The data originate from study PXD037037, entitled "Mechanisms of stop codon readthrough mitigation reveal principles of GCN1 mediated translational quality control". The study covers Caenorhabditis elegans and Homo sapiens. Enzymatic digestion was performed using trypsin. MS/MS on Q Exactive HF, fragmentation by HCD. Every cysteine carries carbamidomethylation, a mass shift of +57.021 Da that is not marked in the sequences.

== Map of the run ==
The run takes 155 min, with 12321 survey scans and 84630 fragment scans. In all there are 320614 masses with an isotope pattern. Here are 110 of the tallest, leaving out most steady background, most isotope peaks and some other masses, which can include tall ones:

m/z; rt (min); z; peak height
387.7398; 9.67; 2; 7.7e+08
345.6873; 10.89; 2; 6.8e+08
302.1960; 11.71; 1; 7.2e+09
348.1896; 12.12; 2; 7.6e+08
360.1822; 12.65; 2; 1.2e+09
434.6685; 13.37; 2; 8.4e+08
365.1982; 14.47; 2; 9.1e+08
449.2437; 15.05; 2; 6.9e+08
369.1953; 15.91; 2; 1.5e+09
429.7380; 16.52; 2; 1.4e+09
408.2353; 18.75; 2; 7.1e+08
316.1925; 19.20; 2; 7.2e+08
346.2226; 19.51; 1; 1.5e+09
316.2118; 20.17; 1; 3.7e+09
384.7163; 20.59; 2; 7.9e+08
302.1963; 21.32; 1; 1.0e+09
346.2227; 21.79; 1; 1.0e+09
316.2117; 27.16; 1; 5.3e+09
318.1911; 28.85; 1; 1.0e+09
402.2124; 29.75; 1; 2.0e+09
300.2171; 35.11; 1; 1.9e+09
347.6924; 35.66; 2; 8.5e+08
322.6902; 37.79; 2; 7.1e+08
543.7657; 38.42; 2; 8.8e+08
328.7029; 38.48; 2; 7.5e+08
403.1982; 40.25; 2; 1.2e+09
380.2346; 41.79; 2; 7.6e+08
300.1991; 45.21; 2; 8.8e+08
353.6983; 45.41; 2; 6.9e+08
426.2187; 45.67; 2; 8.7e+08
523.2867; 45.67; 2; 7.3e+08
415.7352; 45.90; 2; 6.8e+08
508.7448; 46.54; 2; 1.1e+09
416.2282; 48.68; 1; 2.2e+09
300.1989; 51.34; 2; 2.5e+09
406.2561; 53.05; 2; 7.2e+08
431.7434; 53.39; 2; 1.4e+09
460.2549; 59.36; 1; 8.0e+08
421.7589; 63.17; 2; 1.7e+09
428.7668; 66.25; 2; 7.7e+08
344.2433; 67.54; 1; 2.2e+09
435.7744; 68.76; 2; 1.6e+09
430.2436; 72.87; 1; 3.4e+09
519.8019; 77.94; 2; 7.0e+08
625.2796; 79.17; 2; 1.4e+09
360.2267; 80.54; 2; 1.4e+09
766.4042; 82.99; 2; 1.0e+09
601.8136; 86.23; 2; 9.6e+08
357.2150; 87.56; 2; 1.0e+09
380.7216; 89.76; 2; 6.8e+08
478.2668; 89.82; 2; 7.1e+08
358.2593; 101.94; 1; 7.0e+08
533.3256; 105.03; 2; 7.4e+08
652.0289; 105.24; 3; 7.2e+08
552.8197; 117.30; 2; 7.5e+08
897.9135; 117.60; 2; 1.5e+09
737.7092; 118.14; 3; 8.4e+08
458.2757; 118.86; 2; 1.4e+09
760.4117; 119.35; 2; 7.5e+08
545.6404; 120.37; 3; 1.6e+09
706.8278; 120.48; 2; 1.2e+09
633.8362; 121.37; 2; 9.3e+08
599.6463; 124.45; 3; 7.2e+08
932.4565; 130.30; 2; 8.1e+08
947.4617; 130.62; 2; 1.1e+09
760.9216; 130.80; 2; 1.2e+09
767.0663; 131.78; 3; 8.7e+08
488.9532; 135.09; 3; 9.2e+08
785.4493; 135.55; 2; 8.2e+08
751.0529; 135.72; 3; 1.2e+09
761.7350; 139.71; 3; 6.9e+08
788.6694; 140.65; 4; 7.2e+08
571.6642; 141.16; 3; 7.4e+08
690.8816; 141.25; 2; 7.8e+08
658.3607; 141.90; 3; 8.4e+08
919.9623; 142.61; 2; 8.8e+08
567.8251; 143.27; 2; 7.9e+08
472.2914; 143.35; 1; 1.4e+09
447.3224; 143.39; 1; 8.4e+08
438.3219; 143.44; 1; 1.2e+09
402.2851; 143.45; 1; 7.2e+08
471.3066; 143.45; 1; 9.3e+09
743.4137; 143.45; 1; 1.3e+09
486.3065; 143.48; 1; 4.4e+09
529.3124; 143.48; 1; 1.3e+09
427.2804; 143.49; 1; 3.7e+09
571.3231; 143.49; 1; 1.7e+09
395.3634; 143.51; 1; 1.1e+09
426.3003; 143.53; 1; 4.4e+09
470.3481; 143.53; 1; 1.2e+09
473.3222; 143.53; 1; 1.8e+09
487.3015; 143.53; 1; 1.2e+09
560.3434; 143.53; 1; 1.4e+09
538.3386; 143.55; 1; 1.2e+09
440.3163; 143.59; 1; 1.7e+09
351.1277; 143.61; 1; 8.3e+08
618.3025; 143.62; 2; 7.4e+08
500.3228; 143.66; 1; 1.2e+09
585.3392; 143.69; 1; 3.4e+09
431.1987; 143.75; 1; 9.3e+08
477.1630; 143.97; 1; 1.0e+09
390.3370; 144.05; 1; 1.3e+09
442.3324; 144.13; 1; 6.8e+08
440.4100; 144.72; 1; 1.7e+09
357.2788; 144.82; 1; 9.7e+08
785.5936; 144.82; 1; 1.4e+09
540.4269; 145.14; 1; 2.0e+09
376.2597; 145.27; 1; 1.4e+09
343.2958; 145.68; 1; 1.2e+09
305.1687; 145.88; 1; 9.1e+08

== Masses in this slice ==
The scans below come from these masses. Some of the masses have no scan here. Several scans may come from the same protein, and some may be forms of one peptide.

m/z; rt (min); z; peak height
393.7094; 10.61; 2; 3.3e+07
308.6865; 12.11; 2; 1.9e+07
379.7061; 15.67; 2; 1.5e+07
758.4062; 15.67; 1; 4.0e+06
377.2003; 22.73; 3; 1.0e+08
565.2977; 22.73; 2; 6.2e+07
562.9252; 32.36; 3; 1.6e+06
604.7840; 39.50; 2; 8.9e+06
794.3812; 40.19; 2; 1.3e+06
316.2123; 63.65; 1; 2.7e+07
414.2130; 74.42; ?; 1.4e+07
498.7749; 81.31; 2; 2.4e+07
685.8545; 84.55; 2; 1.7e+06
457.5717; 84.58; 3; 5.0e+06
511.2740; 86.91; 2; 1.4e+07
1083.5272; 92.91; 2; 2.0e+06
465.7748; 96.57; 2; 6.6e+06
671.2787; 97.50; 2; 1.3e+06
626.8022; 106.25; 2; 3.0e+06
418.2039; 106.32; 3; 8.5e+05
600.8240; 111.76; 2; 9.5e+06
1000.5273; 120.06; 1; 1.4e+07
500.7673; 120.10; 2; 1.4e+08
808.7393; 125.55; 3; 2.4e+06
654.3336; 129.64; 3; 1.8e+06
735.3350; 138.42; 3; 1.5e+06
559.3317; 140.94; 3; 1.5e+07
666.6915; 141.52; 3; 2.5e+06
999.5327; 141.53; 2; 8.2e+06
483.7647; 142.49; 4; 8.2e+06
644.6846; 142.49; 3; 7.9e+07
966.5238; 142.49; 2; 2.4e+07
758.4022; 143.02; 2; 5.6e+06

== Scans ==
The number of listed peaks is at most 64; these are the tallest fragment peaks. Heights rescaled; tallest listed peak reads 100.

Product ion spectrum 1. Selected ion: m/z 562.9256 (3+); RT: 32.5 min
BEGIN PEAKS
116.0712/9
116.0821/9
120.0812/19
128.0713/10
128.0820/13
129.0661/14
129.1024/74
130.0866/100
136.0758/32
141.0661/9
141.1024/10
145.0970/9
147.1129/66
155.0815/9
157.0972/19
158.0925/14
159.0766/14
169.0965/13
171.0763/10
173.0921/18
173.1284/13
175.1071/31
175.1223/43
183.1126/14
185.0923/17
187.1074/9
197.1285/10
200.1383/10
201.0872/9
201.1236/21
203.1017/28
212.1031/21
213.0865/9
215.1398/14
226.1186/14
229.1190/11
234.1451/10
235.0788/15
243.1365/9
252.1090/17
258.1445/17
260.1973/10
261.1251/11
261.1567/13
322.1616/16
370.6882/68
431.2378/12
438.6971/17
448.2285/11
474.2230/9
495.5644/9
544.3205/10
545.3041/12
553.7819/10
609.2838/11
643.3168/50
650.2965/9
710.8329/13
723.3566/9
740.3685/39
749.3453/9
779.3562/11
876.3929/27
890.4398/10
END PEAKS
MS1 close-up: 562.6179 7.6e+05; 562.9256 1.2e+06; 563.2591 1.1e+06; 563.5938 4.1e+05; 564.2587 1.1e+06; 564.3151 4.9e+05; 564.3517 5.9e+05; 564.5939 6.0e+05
What each peak is: 130.0866: y1-NH3; 129.1024: y1-H2O; 147.1129: y1; 175.1071: a2; 203.1017: b2; 876.3929: y7; 185.0923: b2-H2O; 438.6971: y7^2+; 261.1567: y2; 609.2838: int(PNLM(+15.99)H); 650.2965: y5
Peptide: TTPNLM(+15.99)HPECTQNK (highly likely, 90%)
Protein: Multicopper oxidase (CELE_F21D5.3, Q19687)

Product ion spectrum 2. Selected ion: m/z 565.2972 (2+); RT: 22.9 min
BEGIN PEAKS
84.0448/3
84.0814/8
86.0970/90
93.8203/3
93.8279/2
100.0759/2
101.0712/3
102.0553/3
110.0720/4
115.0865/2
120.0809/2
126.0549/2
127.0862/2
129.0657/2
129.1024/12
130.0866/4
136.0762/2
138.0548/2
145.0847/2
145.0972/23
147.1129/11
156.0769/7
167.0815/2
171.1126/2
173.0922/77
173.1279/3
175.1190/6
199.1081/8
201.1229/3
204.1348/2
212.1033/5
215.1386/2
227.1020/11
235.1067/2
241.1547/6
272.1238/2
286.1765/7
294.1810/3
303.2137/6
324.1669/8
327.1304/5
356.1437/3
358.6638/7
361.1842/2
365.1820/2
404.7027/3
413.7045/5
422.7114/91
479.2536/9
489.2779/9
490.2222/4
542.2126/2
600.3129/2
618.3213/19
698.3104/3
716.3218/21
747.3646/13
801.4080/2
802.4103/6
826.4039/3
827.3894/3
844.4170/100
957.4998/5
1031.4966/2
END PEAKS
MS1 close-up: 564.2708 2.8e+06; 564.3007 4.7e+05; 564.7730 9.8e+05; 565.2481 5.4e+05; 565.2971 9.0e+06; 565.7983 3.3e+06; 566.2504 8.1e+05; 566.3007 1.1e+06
What each peak is: 844.4170: y7; 422.7114: y7^2+; 86.0970: immonium L/I; 173.0922: b2; 145.0972: a2; 618.3213: y5; 747.3646: y6; 129.1024: y1-H2O; 147.1129: y1; 227.1020: int(PE); 489.2779: y4; 479.2536: y8^2+; 199.1081: int(PE-CO); 84.0814: immonium K-NH3; 286.1765: b3; 303.2137: y2; 957.4998: y8; 413.7045: y7-H2O^2+; 130.0866: y1-NH3; 356.1437: int(PEE); 826.4039: y7-H2O; 84.0448: immonium E-H2O; 698.3104: int(PEEGER); 102.0553: immonium E; 365.1820: y6-H2O^2+; 600.3129: y5-H2O; 542.2126: int(PEEGE)
Peptide: TAIPEEGERK (almost certain, 99%)
Protein: Calponin homology domain-containing protein (chdp-1, P91027)

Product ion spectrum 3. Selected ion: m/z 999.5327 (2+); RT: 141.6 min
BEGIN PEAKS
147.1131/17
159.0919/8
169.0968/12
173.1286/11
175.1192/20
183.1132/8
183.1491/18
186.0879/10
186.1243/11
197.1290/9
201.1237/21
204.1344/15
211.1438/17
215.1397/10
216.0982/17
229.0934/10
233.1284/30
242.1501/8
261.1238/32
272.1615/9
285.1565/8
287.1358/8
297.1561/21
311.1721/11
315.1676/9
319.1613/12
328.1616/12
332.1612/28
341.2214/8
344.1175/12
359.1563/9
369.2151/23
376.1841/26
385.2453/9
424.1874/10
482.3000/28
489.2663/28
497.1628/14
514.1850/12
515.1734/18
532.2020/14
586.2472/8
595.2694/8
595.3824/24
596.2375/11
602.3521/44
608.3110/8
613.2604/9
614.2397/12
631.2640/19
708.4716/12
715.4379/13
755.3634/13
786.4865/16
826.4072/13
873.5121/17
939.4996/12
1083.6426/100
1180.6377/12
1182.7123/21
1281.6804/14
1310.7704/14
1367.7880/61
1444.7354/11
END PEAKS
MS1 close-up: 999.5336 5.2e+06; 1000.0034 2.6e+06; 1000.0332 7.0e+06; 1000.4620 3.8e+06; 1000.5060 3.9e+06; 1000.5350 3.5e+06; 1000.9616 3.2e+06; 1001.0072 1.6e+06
What each peak is: 1083.6426: y10; 1367.7880: y14; 602.3521: y5; 482.3000: int(PISAI); 489.2663: y4; 376.1841: y3; 595.3824: int(PISAIL); 369.2151: int(PISA); 201.1237: int(IS); 1182.7123: y11; 631.2640: b7; 183.1491: int(PI-CO); 515.1734: b6-NH3; 211.1438: int(PI); 147.1131: y1; 873.5121: y8; 1310.7704: y13; 532.2020: b6; 715.4379: y6; 614.2397: b7-NH3; 514.1850: b6-H2O; 328.1616: int(GGNV); 173.1286: int(IS-CO); 229.0934: int(GGN); 186.0879: int(GGA); 613.2604: b7-H2O; 197.1290: int(VP); 272.1615: int(ISA); 385.2453: int(ISAI); 359.1563: y3-NH3; 183.1132: int(IS-H2O); 285.1565: int(VGGA); 341.2214: int(LLN)
Peptide: TSDGGNVGGAVPISAILLNDK (almost certain, 99%)
Protein: Multicopper oxidase (CELE_F21D5.3, Q19687)

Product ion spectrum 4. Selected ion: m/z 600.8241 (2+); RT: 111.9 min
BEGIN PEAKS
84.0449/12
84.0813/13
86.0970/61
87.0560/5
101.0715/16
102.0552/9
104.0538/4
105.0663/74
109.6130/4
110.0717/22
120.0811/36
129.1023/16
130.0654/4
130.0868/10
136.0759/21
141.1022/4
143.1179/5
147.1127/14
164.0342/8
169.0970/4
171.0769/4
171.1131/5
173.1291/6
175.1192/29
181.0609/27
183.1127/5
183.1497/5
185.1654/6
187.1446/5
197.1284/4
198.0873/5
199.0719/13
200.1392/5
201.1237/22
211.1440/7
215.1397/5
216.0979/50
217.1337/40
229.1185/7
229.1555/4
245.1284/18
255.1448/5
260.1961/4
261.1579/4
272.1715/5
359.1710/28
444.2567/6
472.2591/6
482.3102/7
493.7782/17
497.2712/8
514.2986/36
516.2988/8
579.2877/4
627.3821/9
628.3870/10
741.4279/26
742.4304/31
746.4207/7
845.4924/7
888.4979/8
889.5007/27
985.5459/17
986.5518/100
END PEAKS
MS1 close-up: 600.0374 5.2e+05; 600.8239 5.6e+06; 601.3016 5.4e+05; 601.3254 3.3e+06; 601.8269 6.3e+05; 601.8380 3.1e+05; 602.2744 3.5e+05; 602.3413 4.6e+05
What each peak is: 86.0970: immonium L/I; 216.0979: b2; 514.2986: y4; 120.0811: immonium F; 175.1192: y1; 359.1710: int(PFN); 741.4279: y6; 985.5459: y8; 101.0715: immonium Q; 199.0719: b2-NH3; 84.0449: immonium E-H2O; 627.3821: y5; 102.0552: immonium E; 497.2712: y4-NH3; 888.4979: y7; 472.2591: int(PFNL); 87.0560: immonium N; 198.0873: b2-H2O
Peptide: SQPFNLPLER (almost certain, 99%)
Protein: Multicopper oxidase (CELE_F21D5.3, Q19687)

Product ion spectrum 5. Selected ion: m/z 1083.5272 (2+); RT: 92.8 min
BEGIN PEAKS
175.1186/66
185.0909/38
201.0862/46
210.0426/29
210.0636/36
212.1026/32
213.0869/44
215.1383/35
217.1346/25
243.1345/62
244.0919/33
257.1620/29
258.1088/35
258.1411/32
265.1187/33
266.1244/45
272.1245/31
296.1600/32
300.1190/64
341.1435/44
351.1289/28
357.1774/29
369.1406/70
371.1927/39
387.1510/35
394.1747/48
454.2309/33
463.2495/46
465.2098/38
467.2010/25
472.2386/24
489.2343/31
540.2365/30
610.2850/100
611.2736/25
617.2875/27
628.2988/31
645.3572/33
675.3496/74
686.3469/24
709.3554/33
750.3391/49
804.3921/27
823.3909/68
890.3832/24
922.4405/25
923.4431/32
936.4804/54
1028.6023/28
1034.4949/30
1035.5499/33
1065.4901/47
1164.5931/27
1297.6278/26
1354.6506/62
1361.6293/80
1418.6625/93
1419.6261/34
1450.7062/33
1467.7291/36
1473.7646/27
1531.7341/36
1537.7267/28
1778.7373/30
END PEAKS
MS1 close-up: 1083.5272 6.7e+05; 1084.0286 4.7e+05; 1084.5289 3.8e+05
What each peak is: 1418.6625: y13; 1361.6293: y12; 1354.6506: y13-CH4SO; 243.1345: b2; 750.3391: y6; 371.1927: b3; 1467.7291: y14-CH4SO; 1531.7341: y14; 215.1383: a2; 454.2309: b4-H2O; 258.1411: y2-NH3; 257.1620: y2-H2O; 617.2875: b5-H2O; 1297.6278: y12-CH4SO; 472.2386: b4; 686.3469: y6-CH4SO
Peptide: IEQTYLGPADSQLAQEM(+15.99)QK (highly likely, 90%)
Protein: Tr-type G domain-containing protein (eftu-2, Q23463)
Probably co-isolated: EALENASTNAEVLNVM(+15.99)GTASK/2 at m/z 1083.02, with 201.0862: b2; 463.2495: y5; 610.2850: y6; 709.3554: y7; 823.3909: y8; 936.4804: y9; 1035.5499: y10; 1164.5931: y11; 1450.7062: y14

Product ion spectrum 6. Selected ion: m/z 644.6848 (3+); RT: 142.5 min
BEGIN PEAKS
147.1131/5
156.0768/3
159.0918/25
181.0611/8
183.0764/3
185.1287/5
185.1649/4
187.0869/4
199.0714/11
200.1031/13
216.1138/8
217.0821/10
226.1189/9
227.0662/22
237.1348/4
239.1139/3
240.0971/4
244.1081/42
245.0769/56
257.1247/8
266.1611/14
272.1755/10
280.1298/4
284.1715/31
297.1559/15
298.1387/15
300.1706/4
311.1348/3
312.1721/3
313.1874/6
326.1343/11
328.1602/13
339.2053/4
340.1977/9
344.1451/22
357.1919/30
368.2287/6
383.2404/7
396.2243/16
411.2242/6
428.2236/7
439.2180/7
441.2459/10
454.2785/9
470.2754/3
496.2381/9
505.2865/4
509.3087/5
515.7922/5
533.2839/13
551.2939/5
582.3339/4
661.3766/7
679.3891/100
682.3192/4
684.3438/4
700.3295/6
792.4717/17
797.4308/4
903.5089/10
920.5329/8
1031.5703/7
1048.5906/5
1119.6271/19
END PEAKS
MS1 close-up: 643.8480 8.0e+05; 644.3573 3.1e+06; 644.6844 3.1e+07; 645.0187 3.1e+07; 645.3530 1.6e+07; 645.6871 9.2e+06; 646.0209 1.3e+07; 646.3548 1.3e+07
What each peak is: 679.3891: y6; 245.0769: b2; 244.1081: int(GW); 284.1715: y2; 357.1919: int(LGW); 159.0918: immonium W; 344.1451: b3; 227.0662: b2-H2O; 1119.6271: y10; 792.4717: y7; 396.2243: int(PQAV); 297.1559: int(PQA); 266.1611: y2-H2O; 328.1602: int(AQQ); 200.1031: int(AQ); 533.2839: int(PQAVH); 326.1343: b3-H2O; 272.1755: int(WI-CO); 903.5089: y8-NH3; 441.2459: int(IAQQ); 217.0821: a2; 226.1189: int(PQ); 340.1977: y6^2+; 454.2785: y4; 496.2381: b5-H2O; 920.5329: y8; 216.1138: int(GW-CO); 257.1247: int(QQ); 1031.5703: y9-NH3; 439.2180: b4-H2O; 383.2404: y3; 313.1874: int(IAQ); 700.3295: b6; 147.1131: y1; 1048.5906: y9; 185.1287: int(IA); 300.1706: int(WI); 582.3339: y5; 237.1348: int(VH); 682.3192: b6-H2O; 339.2053: int(QIP); 470.2754: int(LGWI)
Peptide: EDVLGWIAQQIPQAVHK (almost certain, 99%)
Protein: Calponin homology domain-containing protein (chdp-1, P91027)

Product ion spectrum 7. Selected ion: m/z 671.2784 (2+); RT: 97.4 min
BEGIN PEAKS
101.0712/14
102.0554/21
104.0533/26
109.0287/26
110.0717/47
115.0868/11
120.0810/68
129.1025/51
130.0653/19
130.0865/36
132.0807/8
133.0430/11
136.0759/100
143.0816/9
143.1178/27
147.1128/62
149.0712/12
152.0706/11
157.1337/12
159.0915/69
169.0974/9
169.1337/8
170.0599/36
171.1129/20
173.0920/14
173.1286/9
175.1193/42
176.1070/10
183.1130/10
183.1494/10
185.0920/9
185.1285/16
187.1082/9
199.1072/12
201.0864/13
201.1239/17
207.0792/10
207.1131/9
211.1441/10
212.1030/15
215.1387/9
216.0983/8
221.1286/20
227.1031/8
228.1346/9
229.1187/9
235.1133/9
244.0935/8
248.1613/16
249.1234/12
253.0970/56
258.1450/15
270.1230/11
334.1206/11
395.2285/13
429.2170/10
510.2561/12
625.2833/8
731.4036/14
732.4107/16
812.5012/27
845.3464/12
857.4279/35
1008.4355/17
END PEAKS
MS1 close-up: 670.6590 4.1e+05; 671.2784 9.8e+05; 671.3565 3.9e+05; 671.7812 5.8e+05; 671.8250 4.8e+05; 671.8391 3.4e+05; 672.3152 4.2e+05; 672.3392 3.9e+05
What each peak is: 136.0759: immonium Y; 159.0915: immonium W; 120.0810: immonium F; 147.1128: y1; 129.1025: y1-H2O; 130.0865: y1-NH3; 104.0533: immonium M; 1008.4355: y8; 248.1613: y2; 395.2285: y3; 510.2561: y4; 334.1206: b2; 270.1230: b2-CH4SO; 625.2833: y5
Peptide: WM(+15.99)YGYDDFTK (almost certain, 99%)
Protein: Multicopper oxidase (CELE_F21D5.3, Q19687)

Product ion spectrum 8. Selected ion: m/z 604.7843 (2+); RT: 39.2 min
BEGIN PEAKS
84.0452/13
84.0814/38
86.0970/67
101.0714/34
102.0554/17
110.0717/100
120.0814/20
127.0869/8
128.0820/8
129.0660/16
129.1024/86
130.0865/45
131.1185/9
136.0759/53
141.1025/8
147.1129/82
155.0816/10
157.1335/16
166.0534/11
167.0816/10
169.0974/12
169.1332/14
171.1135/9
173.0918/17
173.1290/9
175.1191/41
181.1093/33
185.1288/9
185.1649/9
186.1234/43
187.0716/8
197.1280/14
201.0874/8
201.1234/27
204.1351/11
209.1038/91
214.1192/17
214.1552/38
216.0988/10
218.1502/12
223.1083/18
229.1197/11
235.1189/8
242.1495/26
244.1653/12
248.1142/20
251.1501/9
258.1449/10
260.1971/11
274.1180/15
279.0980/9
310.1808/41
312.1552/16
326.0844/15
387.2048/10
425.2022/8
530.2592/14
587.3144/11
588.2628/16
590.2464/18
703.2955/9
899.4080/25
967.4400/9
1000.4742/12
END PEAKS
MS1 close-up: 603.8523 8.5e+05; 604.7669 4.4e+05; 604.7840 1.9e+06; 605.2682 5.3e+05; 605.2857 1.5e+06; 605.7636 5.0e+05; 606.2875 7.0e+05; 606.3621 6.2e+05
What each peak is: 110.0717: immonium H; 209.1038: b2; 129.1024: y1-H2O; 147.1129: y1; 136.0759: immonium Y; 130.0865: y1-NH3; 310.1808: y2; 84.0814: immonium K-NH3; 181.1093: a2; 899.4080: y7; 590.2464: int(PVDYD); 312.1552: int(PVD); 588.2628: y4; 1000.4742: y8; 703.2955: y5; 425.2022: y3
Peptide: HATPVDYDYK (almost certain, 99%)
Protein: Multicopper oxidase (CELE_F21D5.3, Q19687)

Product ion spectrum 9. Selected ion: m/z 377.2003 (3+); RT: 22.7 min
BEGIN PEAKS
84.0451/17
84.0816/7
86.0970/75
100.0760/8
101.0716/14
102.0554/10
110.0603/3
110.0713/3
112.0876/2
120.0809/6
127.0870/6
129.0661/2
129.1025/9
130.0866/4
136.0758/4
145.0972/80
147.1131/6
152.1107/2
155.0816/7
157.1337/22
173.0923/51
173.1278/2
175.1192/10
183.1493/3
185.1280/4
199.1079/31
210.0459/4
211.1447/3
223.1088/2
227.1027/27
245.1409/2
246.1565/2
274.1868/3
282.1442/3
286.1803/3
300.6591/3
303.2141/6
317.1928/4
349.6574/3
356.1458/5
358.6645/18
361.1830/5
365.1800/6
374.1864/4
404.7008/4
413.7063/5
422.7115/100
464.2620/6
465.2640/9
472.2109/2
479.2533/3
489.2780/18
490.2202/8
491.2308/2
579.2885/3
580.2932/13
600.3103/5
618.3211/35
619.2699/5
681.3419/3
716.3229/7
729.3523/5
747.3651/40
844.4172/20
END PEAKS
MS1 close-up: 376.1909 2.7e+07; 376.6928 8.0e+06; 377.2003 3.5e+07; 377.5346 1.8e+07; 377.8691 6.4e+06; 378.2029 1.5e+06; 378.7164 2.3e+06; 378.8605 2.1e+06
The same neutral mass as scan 2, in a different charge state and at about the same time. Shared peaks include that scan's y1, y2, y4, y5, y6, y7, y7^2+ and y8^2+.
What each peak is: 422.7115: y7^2+; 145.0972: a2; 86.0970: immonium L/I; 173.0923: b2; 747.3651: y6; 618.3211: y5; 199.1079: int(PE-CO); 227.1027: int(PE); 157.1337: int(AI-CO); 844.4172: y7; 489.2780: y4; 84.0451: immonium E-H2O; 102.0554: immonium E; 129.1025: y1-H2O; 84.0816: immonium K-NH3; 155.0816: b2-H2O; 303.2141: y2; 147.1131: y1; 365.1800: y6-H2O^2+; 413.7063: y7-H2O^2+; 729.3523: y6-H2O; 600.3103: y5-H2O; 356.1458: int(PEE); 185.1280: int(AI); 130.0866: y1-NH3; 374.1864: y6^2+; 282.1442: y7^3+; 300.6591: y5-H2O^2+; 183.1493: int(IP-CO); 479.2533: y8^2+; 211.1447: int(IP); 112.0876: immonium R-NH3; 152.1107: y2^2+; 245.1409: y4^2+
Peptide: TAIPEEGERK (almost certain, 99%)
Protein: Calponin homology domain-containing protein (chdp-1, P91027)

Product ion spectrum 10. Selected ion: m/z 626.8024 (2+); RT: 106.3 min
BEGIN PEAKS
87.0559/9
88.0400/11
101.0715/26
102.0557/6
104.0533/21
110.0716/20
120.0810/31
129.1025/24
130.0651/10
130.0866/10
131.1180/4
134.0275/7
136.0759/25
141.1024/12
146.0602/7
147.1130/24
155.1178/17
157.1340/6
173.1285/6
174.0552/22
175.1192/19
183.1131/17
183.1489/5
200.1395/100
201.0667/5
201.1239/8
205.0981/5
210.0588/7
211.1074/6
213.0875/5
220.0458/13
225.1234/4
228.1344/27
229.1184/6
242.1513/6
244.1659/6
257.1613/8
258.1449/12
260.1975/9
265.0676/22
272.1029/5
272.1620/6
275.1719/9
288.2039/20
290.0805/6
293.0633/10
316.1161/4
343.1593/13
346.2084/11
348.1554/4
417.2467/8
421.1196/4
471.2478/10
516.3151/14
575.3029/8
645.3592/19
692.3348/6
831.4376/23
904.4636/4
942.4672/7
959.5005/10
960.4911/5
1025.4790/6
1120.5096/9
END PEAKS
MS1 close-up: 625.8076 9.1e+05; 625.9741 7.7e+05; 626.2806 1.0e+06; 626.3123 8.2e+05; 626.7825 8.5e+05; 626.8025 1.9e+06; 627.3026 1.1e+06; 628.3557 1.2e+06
What each peak is: 200.1395: a2; 120.0810: immonium F; 228.1344: b2; 101.0715: immonium Q; 147.1130: y1; 129.1025: y1-H2O; 343.1593: b3; 258.1449: y2-NH3; 346.2084: y3; 88.0400: immonium D; 130.0866: y1-NH3; 87.0559: a1; 275.1719: y2; 257.1613: y2-H2O; 1025.4790: y9; 692.3348: y6; 211.1074: b2-NH3
Peptide: NIDAFGAW(+31.99)AQK (highly likely, 85%)
Protein: Calponin homology domain-containing protein (chdp-1, P91027)

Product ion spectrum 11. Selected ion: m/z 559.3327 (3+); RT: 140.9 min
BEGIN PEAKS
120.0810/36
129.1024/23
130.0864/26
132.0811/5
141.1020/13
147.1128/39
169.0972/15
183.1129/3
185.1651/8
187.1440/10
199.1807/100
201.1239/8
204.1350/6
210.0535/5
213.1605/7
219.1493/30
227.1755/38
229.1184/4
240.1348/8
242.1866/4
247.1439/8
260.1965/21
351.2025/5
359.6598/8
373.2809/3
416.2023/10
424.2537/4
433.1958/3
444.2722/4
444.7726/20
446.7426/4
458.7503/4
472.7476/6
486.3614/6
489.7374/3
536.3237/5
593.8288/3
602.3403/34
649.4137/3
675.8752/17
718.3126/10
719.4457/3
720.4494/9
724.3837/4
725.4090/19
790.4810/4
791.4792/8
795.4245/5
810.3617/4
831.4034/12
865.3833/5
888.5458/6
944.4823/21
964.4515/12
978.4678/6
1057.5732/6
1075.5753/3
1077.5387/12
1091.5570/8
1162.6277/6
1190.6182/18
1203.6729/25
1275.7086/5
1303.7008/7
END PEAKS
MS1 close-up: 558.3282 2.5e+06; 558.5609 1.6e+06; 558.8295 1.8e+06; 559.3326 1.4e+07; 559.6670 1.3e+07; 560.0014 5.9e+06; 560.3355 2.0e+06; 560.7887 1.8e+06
What each peak is: 199.1807: a2; 147.1128: y1; 227.1755: b2; 120.0810: immonium F; 602.3403: y10^2+; 219.1493: int(VF-CO); 130.0864: y1-NH3; 1203.6729: y10; 129.1024: y1-H2O; 260.1965: y2; 725.4090: y12^2+; 1190.6182: b10; 675.8752: y11^2+; 187.1440: y3^2+; 718.3126: int(PGERYD); 247.1439: int(VF); 185.1651: int(IV-CO); 201.1239: int(DI-CO); 1303.7008: b11; 213.1605: int(IV); 1057.5732: b9-H2O; 1162.6277: a10; 486.3614: y4; 1275.7086: a11; 229.1184: int(DI); 242.1866: y2-H2O; 593.8288: y10-NH3^2+; 373.2809: y3
Peptide: LIVFPGERYDILIK (almost certain, 99%)
Protein: Multicopper oxidase (CELE_F21D5.3, Q19687)

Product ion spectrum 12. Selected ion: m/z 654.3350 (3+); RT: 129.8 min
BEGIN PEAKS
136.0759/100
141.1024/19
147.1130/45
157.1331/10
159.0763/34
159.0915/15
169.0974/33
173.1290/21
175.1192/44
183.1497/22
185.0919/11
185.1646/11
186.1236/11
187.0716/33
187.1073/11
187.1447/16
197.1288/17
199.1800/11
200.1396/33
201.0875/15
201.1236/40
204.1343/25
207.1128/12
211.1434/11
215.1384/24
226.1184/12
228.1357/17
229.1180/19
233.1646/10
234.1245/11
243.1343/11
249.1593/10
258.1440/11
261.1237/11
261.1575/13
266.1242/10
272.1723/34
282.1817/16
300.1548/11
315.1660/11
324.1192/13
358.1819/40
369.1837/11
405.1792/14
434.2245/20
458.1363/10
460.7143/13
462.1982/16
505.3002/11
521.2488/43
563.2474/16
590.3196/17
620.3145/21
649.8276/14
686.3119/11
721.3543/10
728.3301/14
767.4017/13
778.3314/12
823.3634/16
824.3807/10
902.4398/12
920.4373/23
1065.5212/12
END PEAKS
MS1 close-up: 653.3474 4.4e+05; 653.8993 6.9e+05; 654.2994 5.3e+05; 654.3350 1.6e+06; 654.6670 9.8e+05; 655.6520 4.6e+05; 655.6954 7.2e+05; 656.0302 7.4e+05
What each peak is: 136.0759: immonium Y; 147.1130: y1; 159.0763: a2; 187.0716: b2; 204.1343: y2; 434.2245: y4; 590.3196: y6; 649.8276: y12^2+; 902.4398: y9-H2O; 300.1548: b3; 187.1073: y2-NH3; 258.1440: y5-H2O^2+; 315.1660: y3-H2O; 186.1236: y2-H2O; 721.3543: y7
Peptide: DALYSIHQIAQMGVTEGK (almost certain, 99%)
Protein: Cysteine protease atg-4.1 (atg-4.1, K8ESC5)

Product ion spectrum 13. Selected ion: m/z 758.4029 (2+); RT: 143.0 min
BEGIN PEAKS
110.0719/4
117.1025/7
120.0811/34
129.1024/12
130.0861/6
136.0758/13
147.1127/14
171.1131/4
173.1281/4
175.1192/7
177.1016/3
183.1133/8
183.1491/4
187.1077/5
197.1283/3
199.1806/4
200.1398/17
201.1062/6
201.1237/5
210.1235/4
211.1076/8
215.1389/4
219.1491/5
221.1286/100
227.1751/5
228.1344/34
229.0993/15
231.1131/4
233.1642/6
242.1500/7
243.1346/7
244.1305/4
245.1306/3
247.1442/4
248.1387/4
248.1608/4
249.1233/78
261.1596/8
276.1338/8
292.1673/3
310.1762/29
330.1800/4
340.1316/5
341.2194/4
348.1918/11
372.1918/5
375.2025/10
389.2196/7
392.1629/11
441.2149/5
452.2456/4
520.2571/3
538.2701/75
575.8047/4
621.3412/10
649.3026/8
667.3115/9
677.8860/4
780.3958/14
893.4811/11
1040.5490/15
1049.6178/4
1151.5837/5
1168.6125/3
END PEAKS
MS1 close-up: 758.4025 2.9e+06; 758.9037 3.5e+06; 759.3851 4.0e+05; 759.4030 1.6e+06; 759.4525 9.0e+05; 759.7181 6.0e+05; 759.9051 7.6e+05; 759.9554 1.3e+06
What each peak is: 221.1286: a2; 249.1233: b2; 538.2701: y4; 228.1344: int(VQ); 120.0811: immonium F; 310.1762: y2; 200.1398: int(VQ-CO); 229.0993: int(PM); 1040.5490: y8; 780.3958: y6; 147.1127: y1; 136.0758: immonium Y; 129.1024: y1-H2O; 893.4811: y7; 392.1629: int(PMY); 348.1918: b3; 375.2025: int(FVQ); 667.3115: y5; 276.1338: int(QF); 649.3026: y5-H2O; 261.1596: int(FI); 243.1346: int(LE); 389.2196: int(QFI); 130.0861: y1-NH3; 233.1642: int(FI-CO); 201.1062: int(PM-CO); 219.1491: int(FV-CO); 227.1751: int(IL); 441.2149: y3; 1151.5837: y9-NH3; 330.1800: b3-H2O; 248.1387: int(QF-CO); 575.8047: y9-H2O^2+; 247.1442: int(FV); 215.1389: int(LE-CO); 231.1131: b2-H2O; 199.1806: int(IL-CO); 292.1673: y2-H2O; 1168.6125: y9; 520.2571: y4-H2O
Peptide: TFVQFILEPMYK (almost certain, 99%)
Protein: Tr-type G domain-containing protein (eftu-2, Q23463)

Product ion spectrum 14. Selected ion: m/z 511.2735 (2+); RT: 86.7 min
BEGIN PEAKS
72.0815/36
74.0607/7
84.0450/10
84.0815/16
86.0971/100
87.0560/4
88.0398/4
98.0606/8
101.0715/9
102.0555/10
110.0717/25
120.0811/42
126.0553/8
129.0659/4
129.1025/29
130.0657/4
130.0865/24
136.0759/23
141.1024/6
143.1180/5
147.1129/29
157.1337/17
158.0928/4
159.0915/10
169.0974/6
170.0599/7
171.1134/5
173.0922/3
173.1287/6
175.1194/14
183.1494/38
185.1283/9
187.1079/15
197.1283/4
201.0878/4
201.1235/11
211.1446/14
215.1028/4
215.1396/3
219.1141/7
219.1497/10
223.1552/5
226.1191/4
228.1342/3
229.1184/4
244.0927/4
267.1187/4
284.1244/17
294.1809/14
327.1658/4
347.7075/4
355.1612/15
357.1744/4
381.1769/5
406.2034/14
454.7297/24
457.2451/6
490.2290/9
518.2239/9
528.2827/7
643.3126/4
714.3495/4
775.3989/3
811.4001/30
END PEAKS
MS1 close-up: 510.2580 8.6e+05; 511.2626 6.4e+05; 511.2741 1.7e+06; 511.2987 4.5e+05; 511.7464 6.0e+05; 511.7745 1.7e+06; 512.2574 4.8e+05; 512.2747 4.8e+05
What each peak is: 86.0971: immonium L/I; 120.0811: immonium F; 183.1494: a2; 811.4001: y7; 129.1025: y1-H2O; 147.1129: y1; 454.7297: y8^2+; 130.0865: y1-NH3; 136.0759: immonium Y; 284.1244: int(PAD); 84.0815: immonium K-NH3; 355.1612: int(PADA); 211.1446: b2; 294.1809: y2; 406.2034: y7^2+; 518.2239: int(PADAY); 528.2827: y4; 169.0974: int(PA); 457.2451: y3; 141.1024: int(PA-CO); 381.1769: int(PPAD); 643.3126: y5; 714.3495: y6; 88.0398: immonium D
Peptide: LPPADAYFK (almost certain, 99%)
Protein: Tr-type G domain-containing protein (eftu-2, Q23463)

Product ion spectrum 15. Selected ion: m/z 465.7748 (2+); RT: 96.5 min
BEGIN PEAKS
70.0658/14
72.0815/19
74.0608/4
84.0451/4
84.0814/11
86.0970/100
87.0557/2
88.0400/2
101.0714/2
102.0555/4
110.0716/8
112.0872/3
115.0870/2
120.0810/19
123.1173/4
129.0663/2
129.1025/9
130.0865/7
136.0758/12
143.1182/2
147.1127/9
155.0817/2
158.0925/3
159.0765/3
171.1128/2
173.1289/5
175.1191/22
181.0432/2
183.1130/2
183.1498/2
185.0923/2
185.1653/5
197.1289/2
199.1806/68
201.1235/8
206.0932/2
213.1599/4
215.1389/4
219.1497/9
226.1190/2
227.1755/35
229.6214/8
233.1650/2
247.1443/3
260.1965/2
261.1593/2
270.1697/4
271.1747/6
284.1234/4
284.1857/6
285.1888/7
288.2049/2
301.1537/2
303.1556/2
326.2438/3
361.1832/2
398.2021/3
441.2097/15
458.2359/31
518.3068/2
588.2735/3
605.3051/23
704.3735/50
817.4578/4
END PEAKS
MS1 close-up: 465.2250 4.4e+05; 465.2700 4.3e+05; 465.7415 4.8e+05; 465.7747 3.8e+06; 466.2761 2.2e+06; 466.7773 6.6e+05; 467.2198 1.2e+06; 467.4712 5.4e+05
Against scan 11, this peptide measures about 745.44 Da lighter. The peaks in common include scan 11's b2. Moved by the same mass, divided by the ion's charge: that scan's y10 to 458.2359 (y4 here), y10^2+ to 229.6214 (y4^2+ here), y11^2+ to 303.1556 (y5^2+ here).
What each peak is: 86.0970: immonium L/I; 199.1806: a2; 704.3735: y6; 227.1755: b2; 458.2359: y4; 605.3051: y5; 175.1191: y1; 72.0815: immonium V; 120.0810: immonium F; 441.2097: y4-NH3; 70.0658: immonium P; 219.1497: int(VF-CO); 229.6214: y4^2+; 185.1653: int(IV-CO); 102.0555: immonium E; 84.0451: immonium E-H2O; 817.4578: y7; 213.1599: int(IV); 284.1234: int(PGE); 326.2438: b3; 247.1443: int(VF); 588.2735: y5-NH3; 158.0925: y1-NH3; 112.0872: immonium R-NH3; 155.0817: int(PG); 361.1832: y3; 303.1556: y5^2+
Peptide: LIVFPGER (almost certain, 99%)
Protein: Multicopper oxidase (CELE_F21D5.3, Q19687)

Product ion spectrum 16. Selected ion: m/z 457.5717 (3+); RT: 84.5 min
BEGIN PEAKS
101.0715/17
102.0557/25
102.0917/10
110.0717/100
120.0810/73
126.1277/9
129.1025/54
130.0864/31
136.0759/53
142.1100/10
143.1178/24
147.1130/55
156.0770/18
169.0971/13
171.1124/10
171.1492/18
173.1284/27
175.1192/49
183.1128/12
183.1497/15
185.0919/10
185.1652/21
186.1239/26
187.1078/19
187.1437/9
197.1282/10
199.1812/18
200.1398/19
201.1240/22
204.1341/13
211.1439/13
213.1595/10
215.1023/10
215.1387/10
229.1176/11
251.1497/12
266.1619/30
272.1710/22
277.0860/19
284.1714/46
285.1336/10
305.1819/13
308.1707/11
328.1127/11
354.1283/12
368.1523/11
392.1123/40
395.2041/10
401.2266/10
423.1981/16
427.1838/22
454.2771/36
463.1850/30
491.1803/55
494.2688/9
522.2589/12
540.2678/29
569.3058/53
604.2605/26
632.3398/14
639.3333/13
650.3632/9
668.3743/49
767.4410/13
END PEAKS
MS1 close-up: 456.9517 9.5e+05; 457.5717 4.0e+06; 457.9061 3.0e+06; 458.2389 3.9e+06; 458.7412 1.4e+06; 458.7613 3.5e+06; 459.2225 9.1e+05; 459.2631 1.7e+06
What each peak is: 110.0717: immonium H; 147.1130: y1; 491.1803: b4; 129.1025: y1-H2O; 569.3058: y5; 668.3743: y6; 284.1714: y2; 392.1123: b3; 454.2771: y4; 130.0864: y1-NH3; 266.1619: y2-H2O; 463.1850: a4; 540.2678: b5-CH4SO; 604.2605: b5; 102.0557: immonium E; 427.1838: b4-CH4SO; 277.0860: b2; 423.1981: int(DGLH); 767.4410: y7; 639.3333: b6-CH4SO; 308.1707: int(GLH); 328.1127: b3-CH4SO; 650.3632: y6-H2O
Peptide: M(+15.99)EDVLVVDGLHK (almost certain, 99%)
Protein: Multicopper oxidase (CELE_F21D5.3, Q19687)

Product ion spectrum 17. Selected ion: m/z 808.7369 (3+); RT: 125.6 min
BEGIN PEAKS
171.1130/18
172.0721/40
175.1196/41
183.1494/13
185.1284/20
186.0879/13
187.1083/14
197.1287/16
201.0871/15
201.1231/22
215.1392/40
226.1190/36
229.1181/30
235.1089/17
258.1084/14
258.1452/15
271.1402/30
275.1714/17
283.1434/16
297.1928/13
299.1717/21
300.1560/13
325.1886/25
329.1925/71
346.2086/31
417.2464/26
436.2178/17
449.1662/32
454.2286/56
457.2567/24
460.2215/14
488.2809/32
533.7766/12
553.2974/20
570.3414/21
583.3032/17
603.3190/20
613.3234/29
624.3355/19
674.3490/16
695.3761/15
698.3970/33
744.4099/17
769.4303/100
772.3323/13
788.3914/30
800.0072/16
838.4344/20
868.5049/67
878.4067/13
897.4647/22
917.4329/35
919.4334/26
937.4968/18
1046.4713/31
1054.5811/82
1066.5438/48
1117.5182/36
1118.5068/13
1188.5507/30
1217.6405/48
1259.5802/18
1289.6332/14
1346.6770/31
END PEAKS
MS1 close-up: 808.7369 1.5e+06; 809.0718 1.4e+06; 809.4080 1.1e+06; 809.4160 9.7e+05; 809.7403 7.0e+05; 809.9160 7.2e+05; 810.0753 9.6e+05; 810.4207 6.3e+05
What each peak is: 454.2286: int(PGAVE); 1066.5438: b11; 226.1190: int(PGA); 1117.5182: y11; 917.4329: y9; 488.2809: y5; 1046.4713: y10; 346.2086: y3; 788.3914: y8; 271.1402: int(AAQ); 1188.5507: y12; 613.3234: b6; 417.2464: y4; 325.1886: int(PGAV); 838.4344: b9; 185.1284: b2; 553.2974: int(PGAVEV); 1259.5802: y13; 937.4968: b10; 275.1714: y2; 674.3490: y7; 258.1452: y2-NH3; 258.1084: int(AN(+0.98)A); 300.1560: b3
Peptide: LAN(+0.98)ALEPGAVEVAAAEENADAAAQK (highly likely, 95%)
Protein: Calponin homology domain-containing protein (chdp-1, P91027)

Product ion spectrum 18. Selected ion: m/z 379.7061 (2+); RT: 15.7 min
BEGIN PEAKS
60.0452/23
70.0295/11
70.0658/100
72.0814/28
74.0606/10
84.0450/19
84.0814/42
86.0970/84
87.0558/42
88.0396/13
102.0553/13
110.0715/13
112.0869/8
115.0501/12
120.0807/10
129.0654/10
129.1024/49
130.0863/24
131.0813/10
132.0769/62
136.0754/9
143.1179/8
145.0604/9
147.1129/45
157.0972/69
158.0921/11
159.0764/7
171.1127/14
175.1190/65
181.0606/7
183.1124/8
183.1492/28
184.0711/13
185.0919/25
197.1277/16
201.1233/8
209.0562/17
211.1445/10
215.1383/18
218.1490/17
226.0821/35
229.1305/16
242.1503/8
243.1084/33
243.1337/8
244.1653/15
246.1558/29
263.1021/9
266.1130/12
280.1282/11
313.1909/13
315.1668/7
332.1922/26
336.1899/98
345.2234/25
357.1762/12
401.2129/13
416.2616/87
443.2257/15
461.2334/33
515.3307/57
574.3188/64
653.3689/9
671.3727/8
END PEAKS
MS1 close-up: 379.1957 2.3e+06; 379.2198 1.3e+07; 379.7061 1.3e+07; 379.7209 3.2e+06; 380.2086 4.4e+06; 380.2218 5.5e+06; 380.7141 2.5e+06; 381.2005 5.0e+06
What each peak is: 70.0658: immonium P; 336.1899: y6^2+; 86.0970: immonium L/I; 157.0972: a2; 574.3188: y5; 129.1024: y1-H2O; 147.1129: y1; 84.0814: immonium K-NH3; 87.0558: immonium N; 461.2334: y4; 183.1492: int(PL-CO); 332.1922: y3; 185.0919: b2; 130.0863: y1-NH3; 60.0452: a1; 84.0450: immonium E-H2O; 215.1383: int(LE-CO); 218.1490: y2; 443.2257: y4-H2O; 102.0553: immonium E; 357.1762: int(LEN); 211.1445: int(PL); 201.1233: y2-NH3; 671.3727: y6; 243.1337: int(LE); 315.1668: y3-NH3
Peptide: SPLENAK (almost certain, 99%)
Protein: Tr-type G domain-containing protein (eftu-2, Q23463)

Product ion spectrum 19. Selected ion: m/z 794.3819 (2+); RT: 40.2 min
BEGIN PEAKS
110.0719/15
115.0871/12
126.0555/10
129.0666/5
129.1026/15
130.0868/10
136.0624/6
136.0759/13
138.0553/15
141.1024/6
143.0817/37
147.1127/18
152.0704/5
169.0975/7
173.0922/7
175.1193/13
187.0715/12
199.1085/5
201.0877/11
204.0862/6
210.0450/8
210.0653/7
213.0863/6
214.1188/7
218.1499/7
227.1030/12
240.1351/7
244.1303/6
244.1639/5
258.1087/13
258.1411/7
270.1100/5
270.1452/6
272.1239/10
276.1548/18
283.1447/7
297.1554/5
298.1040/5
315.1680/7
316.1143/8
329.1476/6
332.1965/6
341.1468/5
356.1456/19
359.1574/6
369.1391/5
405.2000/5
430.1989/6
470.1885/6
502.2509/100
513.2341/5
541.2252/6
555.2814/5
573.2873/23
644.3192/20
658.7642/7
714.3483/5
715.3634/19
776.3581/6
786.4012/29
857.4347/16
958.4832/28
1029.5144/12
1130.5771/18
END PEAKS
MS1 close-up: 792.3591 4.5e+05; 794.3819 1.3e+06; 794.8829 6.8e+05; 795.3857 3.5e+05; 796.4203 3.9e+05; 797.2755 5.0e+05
What each peak is: 502.2509: y4; 143.0817: b2; 786.4012: y8; 958.4832: y10; 573.2873: y5; 644.3192: y6; 356.1456: int(PEE); 715.3634: y7; 276.1548: y2; 147.1127: y1; 1130.5771: y12; 857.4347: y9; 129.1026: y1-H2O; 258.1087: int(AEG); 1029.5144: y11; 187.0715: int(EG); 227.1030: int(PE); 115.0871: a2; 201.0877: int(AE); 272.1239: b3; 130.0868: y1-NH3; 316.1143: int(EGE); 214.1188: int(AAA); 315.1680: int(ATAA); 258.1411: y2-H2O; 173.0922: int(TA); 240.1351: int(AAP); 169.0975: int(AP); 244.1303: a3; 329.1476: b4; 541.2252: b6-H2O; 141.1024: int(AP-CO); 359.1574: int(GETA); 555.2814: y5-H2O; 199.1085: int(PE-CO); 298.1040: int(EGE-H2O); 405.2000: y3
Peptide: AAEGETATAAAAAPEEK (almost certain, 99%)
Protein: Calponin homology domain-containing protein (chdp-1, P91027)

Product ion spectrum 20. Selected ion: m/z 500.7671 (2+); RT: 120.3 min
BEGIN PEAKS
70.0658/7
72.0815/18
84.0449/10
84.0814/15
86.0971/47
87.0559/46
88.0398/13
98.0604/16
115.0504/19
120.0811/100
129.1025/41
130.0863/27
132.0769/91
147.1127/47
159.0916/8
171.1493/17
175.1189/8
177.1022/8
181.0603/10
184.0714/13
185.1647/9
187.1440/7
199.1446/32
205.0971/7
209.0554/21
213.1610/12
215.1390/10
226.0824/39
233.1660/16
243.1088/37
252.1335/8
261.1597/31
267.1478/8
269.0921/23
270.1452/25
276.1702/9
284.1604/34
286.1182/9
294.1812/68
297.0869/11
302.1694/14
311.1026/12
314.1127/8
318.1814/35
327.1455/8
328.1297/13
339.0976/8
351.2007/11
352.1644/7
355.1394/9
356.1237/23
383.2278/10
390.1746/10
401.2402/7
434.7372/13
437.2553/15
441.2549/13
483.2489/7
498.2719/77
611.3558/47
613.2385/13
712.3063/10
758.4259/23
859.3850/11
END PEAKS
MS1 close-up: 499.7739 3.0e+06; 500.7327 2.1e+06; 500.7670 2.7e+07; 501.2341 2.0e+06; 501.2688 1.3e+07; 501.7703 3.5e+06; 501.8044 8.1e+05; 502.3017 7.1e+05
What each peak is: 120.0811: immonium F; 498.2719: y4; 294.1812: y2; 147.1127: y1; 86.0971: immonium L/I; 611.3558: y5; 87.0559: a1; 129.1025: y1-H2O; 226.0824: b2-NH3; 243.1088: b2; 318.1814: int(FIG); 261.1597: int(FI); 130.0863: y1-NH3; 758.4259: y6; 233.1660: int(FI-CO); 84.0814: immonium K-NH3; 441.2549: y3; 84.0449: immonium Q-NH3; 390.1746: b3; 276.1702: y2-H2O; 177.1022: int(GF-CO); 205.0971: int(GF); 352.1644: int(GFF)
Peptide: NQFIGFFK (almost certain, 99%)
Protein: Calponin homology domain-containing protein (chdp-1, P91027)

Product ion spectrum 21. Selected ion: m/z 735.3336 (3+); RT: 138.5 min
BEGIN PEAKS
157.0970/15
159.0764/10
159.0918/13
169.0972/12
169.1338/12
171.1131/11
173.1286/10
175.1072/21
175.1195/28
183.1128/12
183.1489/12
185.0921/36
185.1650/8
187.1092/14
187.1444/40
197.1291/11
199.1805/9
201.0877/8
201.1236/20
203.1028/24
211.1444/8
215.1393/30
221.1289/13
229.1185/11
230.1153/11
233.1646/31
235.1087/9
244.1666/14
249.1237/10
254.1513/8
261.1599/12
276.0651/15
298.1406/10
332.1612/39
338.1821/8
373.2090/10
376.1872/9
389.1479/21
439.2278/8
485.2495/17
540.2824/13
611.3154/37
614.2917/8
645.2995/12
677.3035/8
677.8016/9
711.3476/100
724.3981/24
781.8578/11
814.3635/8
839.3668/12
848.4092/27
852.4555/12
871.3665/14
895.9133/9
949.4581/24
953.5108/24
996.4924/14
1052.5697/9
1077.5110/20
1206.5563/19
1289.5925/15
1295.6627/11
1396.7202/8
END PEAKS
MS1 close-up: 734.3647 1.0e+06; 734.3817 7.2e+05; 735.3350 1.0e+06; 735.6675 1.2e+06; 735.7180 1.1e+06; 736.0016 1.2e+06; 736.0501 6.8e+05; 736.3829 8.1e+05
What each peak is: 711.3476: y5; 332.1612: b3-H2O; 185.0921: b2-H2O; 175.1195: y1; 848.4092: y6; 203.1028: b2; 949.4581: y7; 389.1479: int(LDC); 175.1072: a2; 1077.5110: y8; 1206.5563: y9; 485.2495: y3; 1289.5925: y10-CH4SO; 871.3665: y13^2+; 839.3668: y13-CH4SO^2+; 645.2995: y10-CH4SO^2+; 677.8016: y10^2+ M+1; 376.1872: int(FLD); 677.3035: y10^2+; 614.2917: y4; 338.1821: y2
Peptide: TTFLDCLM(+15.99)EQTHPEFYR (almost certain, 99%)
Protein: Tr-type G domain-containing protein (eftu-2, Q23463)
Probably co-isolated: LTGTLEGHTGWVTQIATYTR/3 at m/z 735.72, with 215.1393: b2; 373.2090: b4; 439.2278: y3; 540.2824: y4; 611.3154: y5; 724.3981: y6; 852.4555: y7; 953.5108: y8; 1052.5697: y9; 1396.7202: y12

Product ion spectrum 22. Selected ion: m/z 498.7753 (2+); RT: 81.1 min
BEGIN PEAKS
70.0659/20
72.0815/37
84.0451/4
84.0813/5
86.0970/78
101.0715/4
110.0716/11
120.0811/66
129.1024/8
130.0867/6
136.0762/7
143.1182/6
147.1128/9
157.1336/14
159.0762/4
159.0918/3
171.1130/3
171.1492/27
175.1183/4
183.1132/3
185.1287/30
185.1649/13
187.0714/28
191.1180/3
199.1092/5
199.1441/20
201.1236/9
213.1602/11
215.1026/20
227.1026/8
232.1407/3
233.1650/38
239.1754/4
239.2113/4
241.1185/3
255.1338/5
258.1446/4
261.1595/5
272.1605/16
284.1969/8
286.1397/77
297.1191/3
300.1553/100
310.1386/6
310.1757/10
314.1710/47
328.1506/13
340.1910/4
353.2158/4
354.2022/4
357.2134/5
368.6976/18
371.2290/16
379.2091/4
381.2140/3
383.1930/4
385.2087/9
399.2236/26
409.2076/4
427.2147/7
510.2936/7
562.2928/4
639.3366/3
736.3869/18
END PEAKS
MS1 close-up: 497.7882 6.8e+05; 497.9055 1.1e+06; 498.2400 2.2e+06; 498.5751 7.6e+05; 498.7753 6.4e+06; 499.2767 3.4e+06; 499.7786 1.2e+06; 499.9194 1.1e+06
What each peak is: 86.0970: immonium L/I; 120.0811: immonium F; 233.1650: a2; 72.0815: immonium V; 70.0659: immonium P; 736.3869: y6; 368.6976: y6^2+; 328.1506: int(PET); 310.1757: y2; 147.1128: y1; 129.1024: y1-H2O; 136.0762: immonium Y; 510.2936: y4; 310.1386: int(PET-H2O); 130.0867: y1-NH3; 261.1595: b2; 84.0813: immonium K-NH3; 84.0451: immonium E-H2O; 639.3366: y5
Peptide: FLPETVYK (more likely than not, 70%)
Protein: Tr-type G domain-containing protein (eftu-2, Q23463), if the peptide is right

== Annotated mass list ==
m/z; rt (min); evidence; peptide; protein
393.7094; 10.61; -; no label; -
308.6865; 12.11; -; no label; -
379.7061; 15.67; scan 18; SPLENAK; eftu-2
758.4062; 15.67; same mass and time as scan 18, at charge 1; SPLENAK; eftu-2
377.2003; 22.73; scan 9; TAIPEEGERK; chdp-1
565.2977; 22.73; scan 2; TAIPEEGERK; chdp-1
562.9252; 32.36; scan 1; TTPNLM(+15.99)HPECTQNK; Multicopper oxidase (Q19687)
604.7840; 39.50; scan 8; HATPVDYDYK; Multicopper oxidase (Q19687)
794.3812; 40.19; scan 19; AAEGETATAAAAAPEEK; chdp-1
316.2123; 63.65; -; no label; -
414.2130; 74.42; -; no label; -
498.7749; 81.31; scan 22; FLPETVYK (uncertain); eftu-2, if the peptide is right
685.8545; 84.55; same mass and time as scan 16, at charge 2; M(+15.99)EDVLVVDGLHK; Multicopper oxidase (Q19687)
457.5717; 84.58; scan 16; M(+15.99)EDVLVVDGLHK; Multicopper oxidase (Q19687)
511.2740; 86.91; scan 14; LPPADAYFK; eftu-2
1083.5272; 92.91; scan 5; IEQTYLGPADSQLAQEM(+15.99)QK; eftu-2
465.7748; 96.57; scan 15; LIVFPGER; Multicopper oxidase (Q19687)
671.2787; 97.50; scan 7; WM(+15.99)YGYDDFTK; Multicopper oxidase (Q19687)
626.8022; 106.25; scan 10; NIDAFGAW(+31.99)AQK; chdp-1
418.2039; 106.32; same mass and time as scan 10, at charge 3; NIDAFGAW(+31.99)AQK; chdp-1
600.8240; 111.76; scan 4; SQPFNLPLER; Multicopper oxidase (Q19687)
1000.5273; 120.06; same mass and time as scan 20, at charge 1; NQFIGFFK; chdp-1
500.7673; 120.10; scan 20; NQFIGFFK; chdp-1
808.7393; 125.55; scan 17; LAN(+0.98)ALEPGAVEVAAAEENADAAAQK; chdp-1
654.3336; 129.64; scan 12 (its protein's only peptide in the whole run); DALYSIHQIAQMGVTEGK; atg-4.1 (rests on one peptide)
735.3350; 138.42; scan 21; TTFLDCLM(+15.99)EQTHPEFYR; eftu-2
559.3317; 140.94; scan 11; LIVFPGERYDILIK; Multicopper oxidase (Q19687)
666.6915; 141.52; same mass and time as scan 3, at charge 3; TSDGGNVGGAVPISAILLNDK; Multicopper oxidase (Q19687)
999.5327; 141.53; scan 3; TSDGGNVGGAVPISAILLNDK; Multicopper oxidase (Q19687)
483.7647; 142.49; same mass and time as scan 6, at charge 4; EDVLGWIAQQIPQAVHK; chdp-1
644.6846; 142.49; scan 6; EDVLGWIAQQIPQAVHK; chdp-1
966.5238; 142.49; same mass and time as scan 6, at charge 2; EDVLGWIAQQIPQAVHK; chdp-1
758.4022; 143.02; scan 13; TFVQFILEPMYK; eftu-2

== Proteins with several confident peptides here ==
- Scans 1, 3, 4, 7, 8, 11, 15 and 16: 8 peptides of Multicopper oxidase (CELE_F21D5.3, Q19687). These scans cover residues 61-70, 103-114, 262-271, 278-298, 308-317, 366-379 and 427-440 of its 743 residues.
- Scans 2, 6, 9, 10, 17, 19 and 20: 6 peptides of Calponin homology domain-containing protein (chdp-1, P91027). These scans cover residues 52-68, 106-122, 134-143, 155-162, 170-194 and 200-210 of its 338 residues.
- Scans 5, 13, 14, 18 and 21: 5 peptides of Tr-type G domain-containing protein (eftu-2, Q23463). These scans cover residues 146-162, 272-280, 372-383, 444-450 and 453-471 of its 974 residues. Scan 22 may belong here too.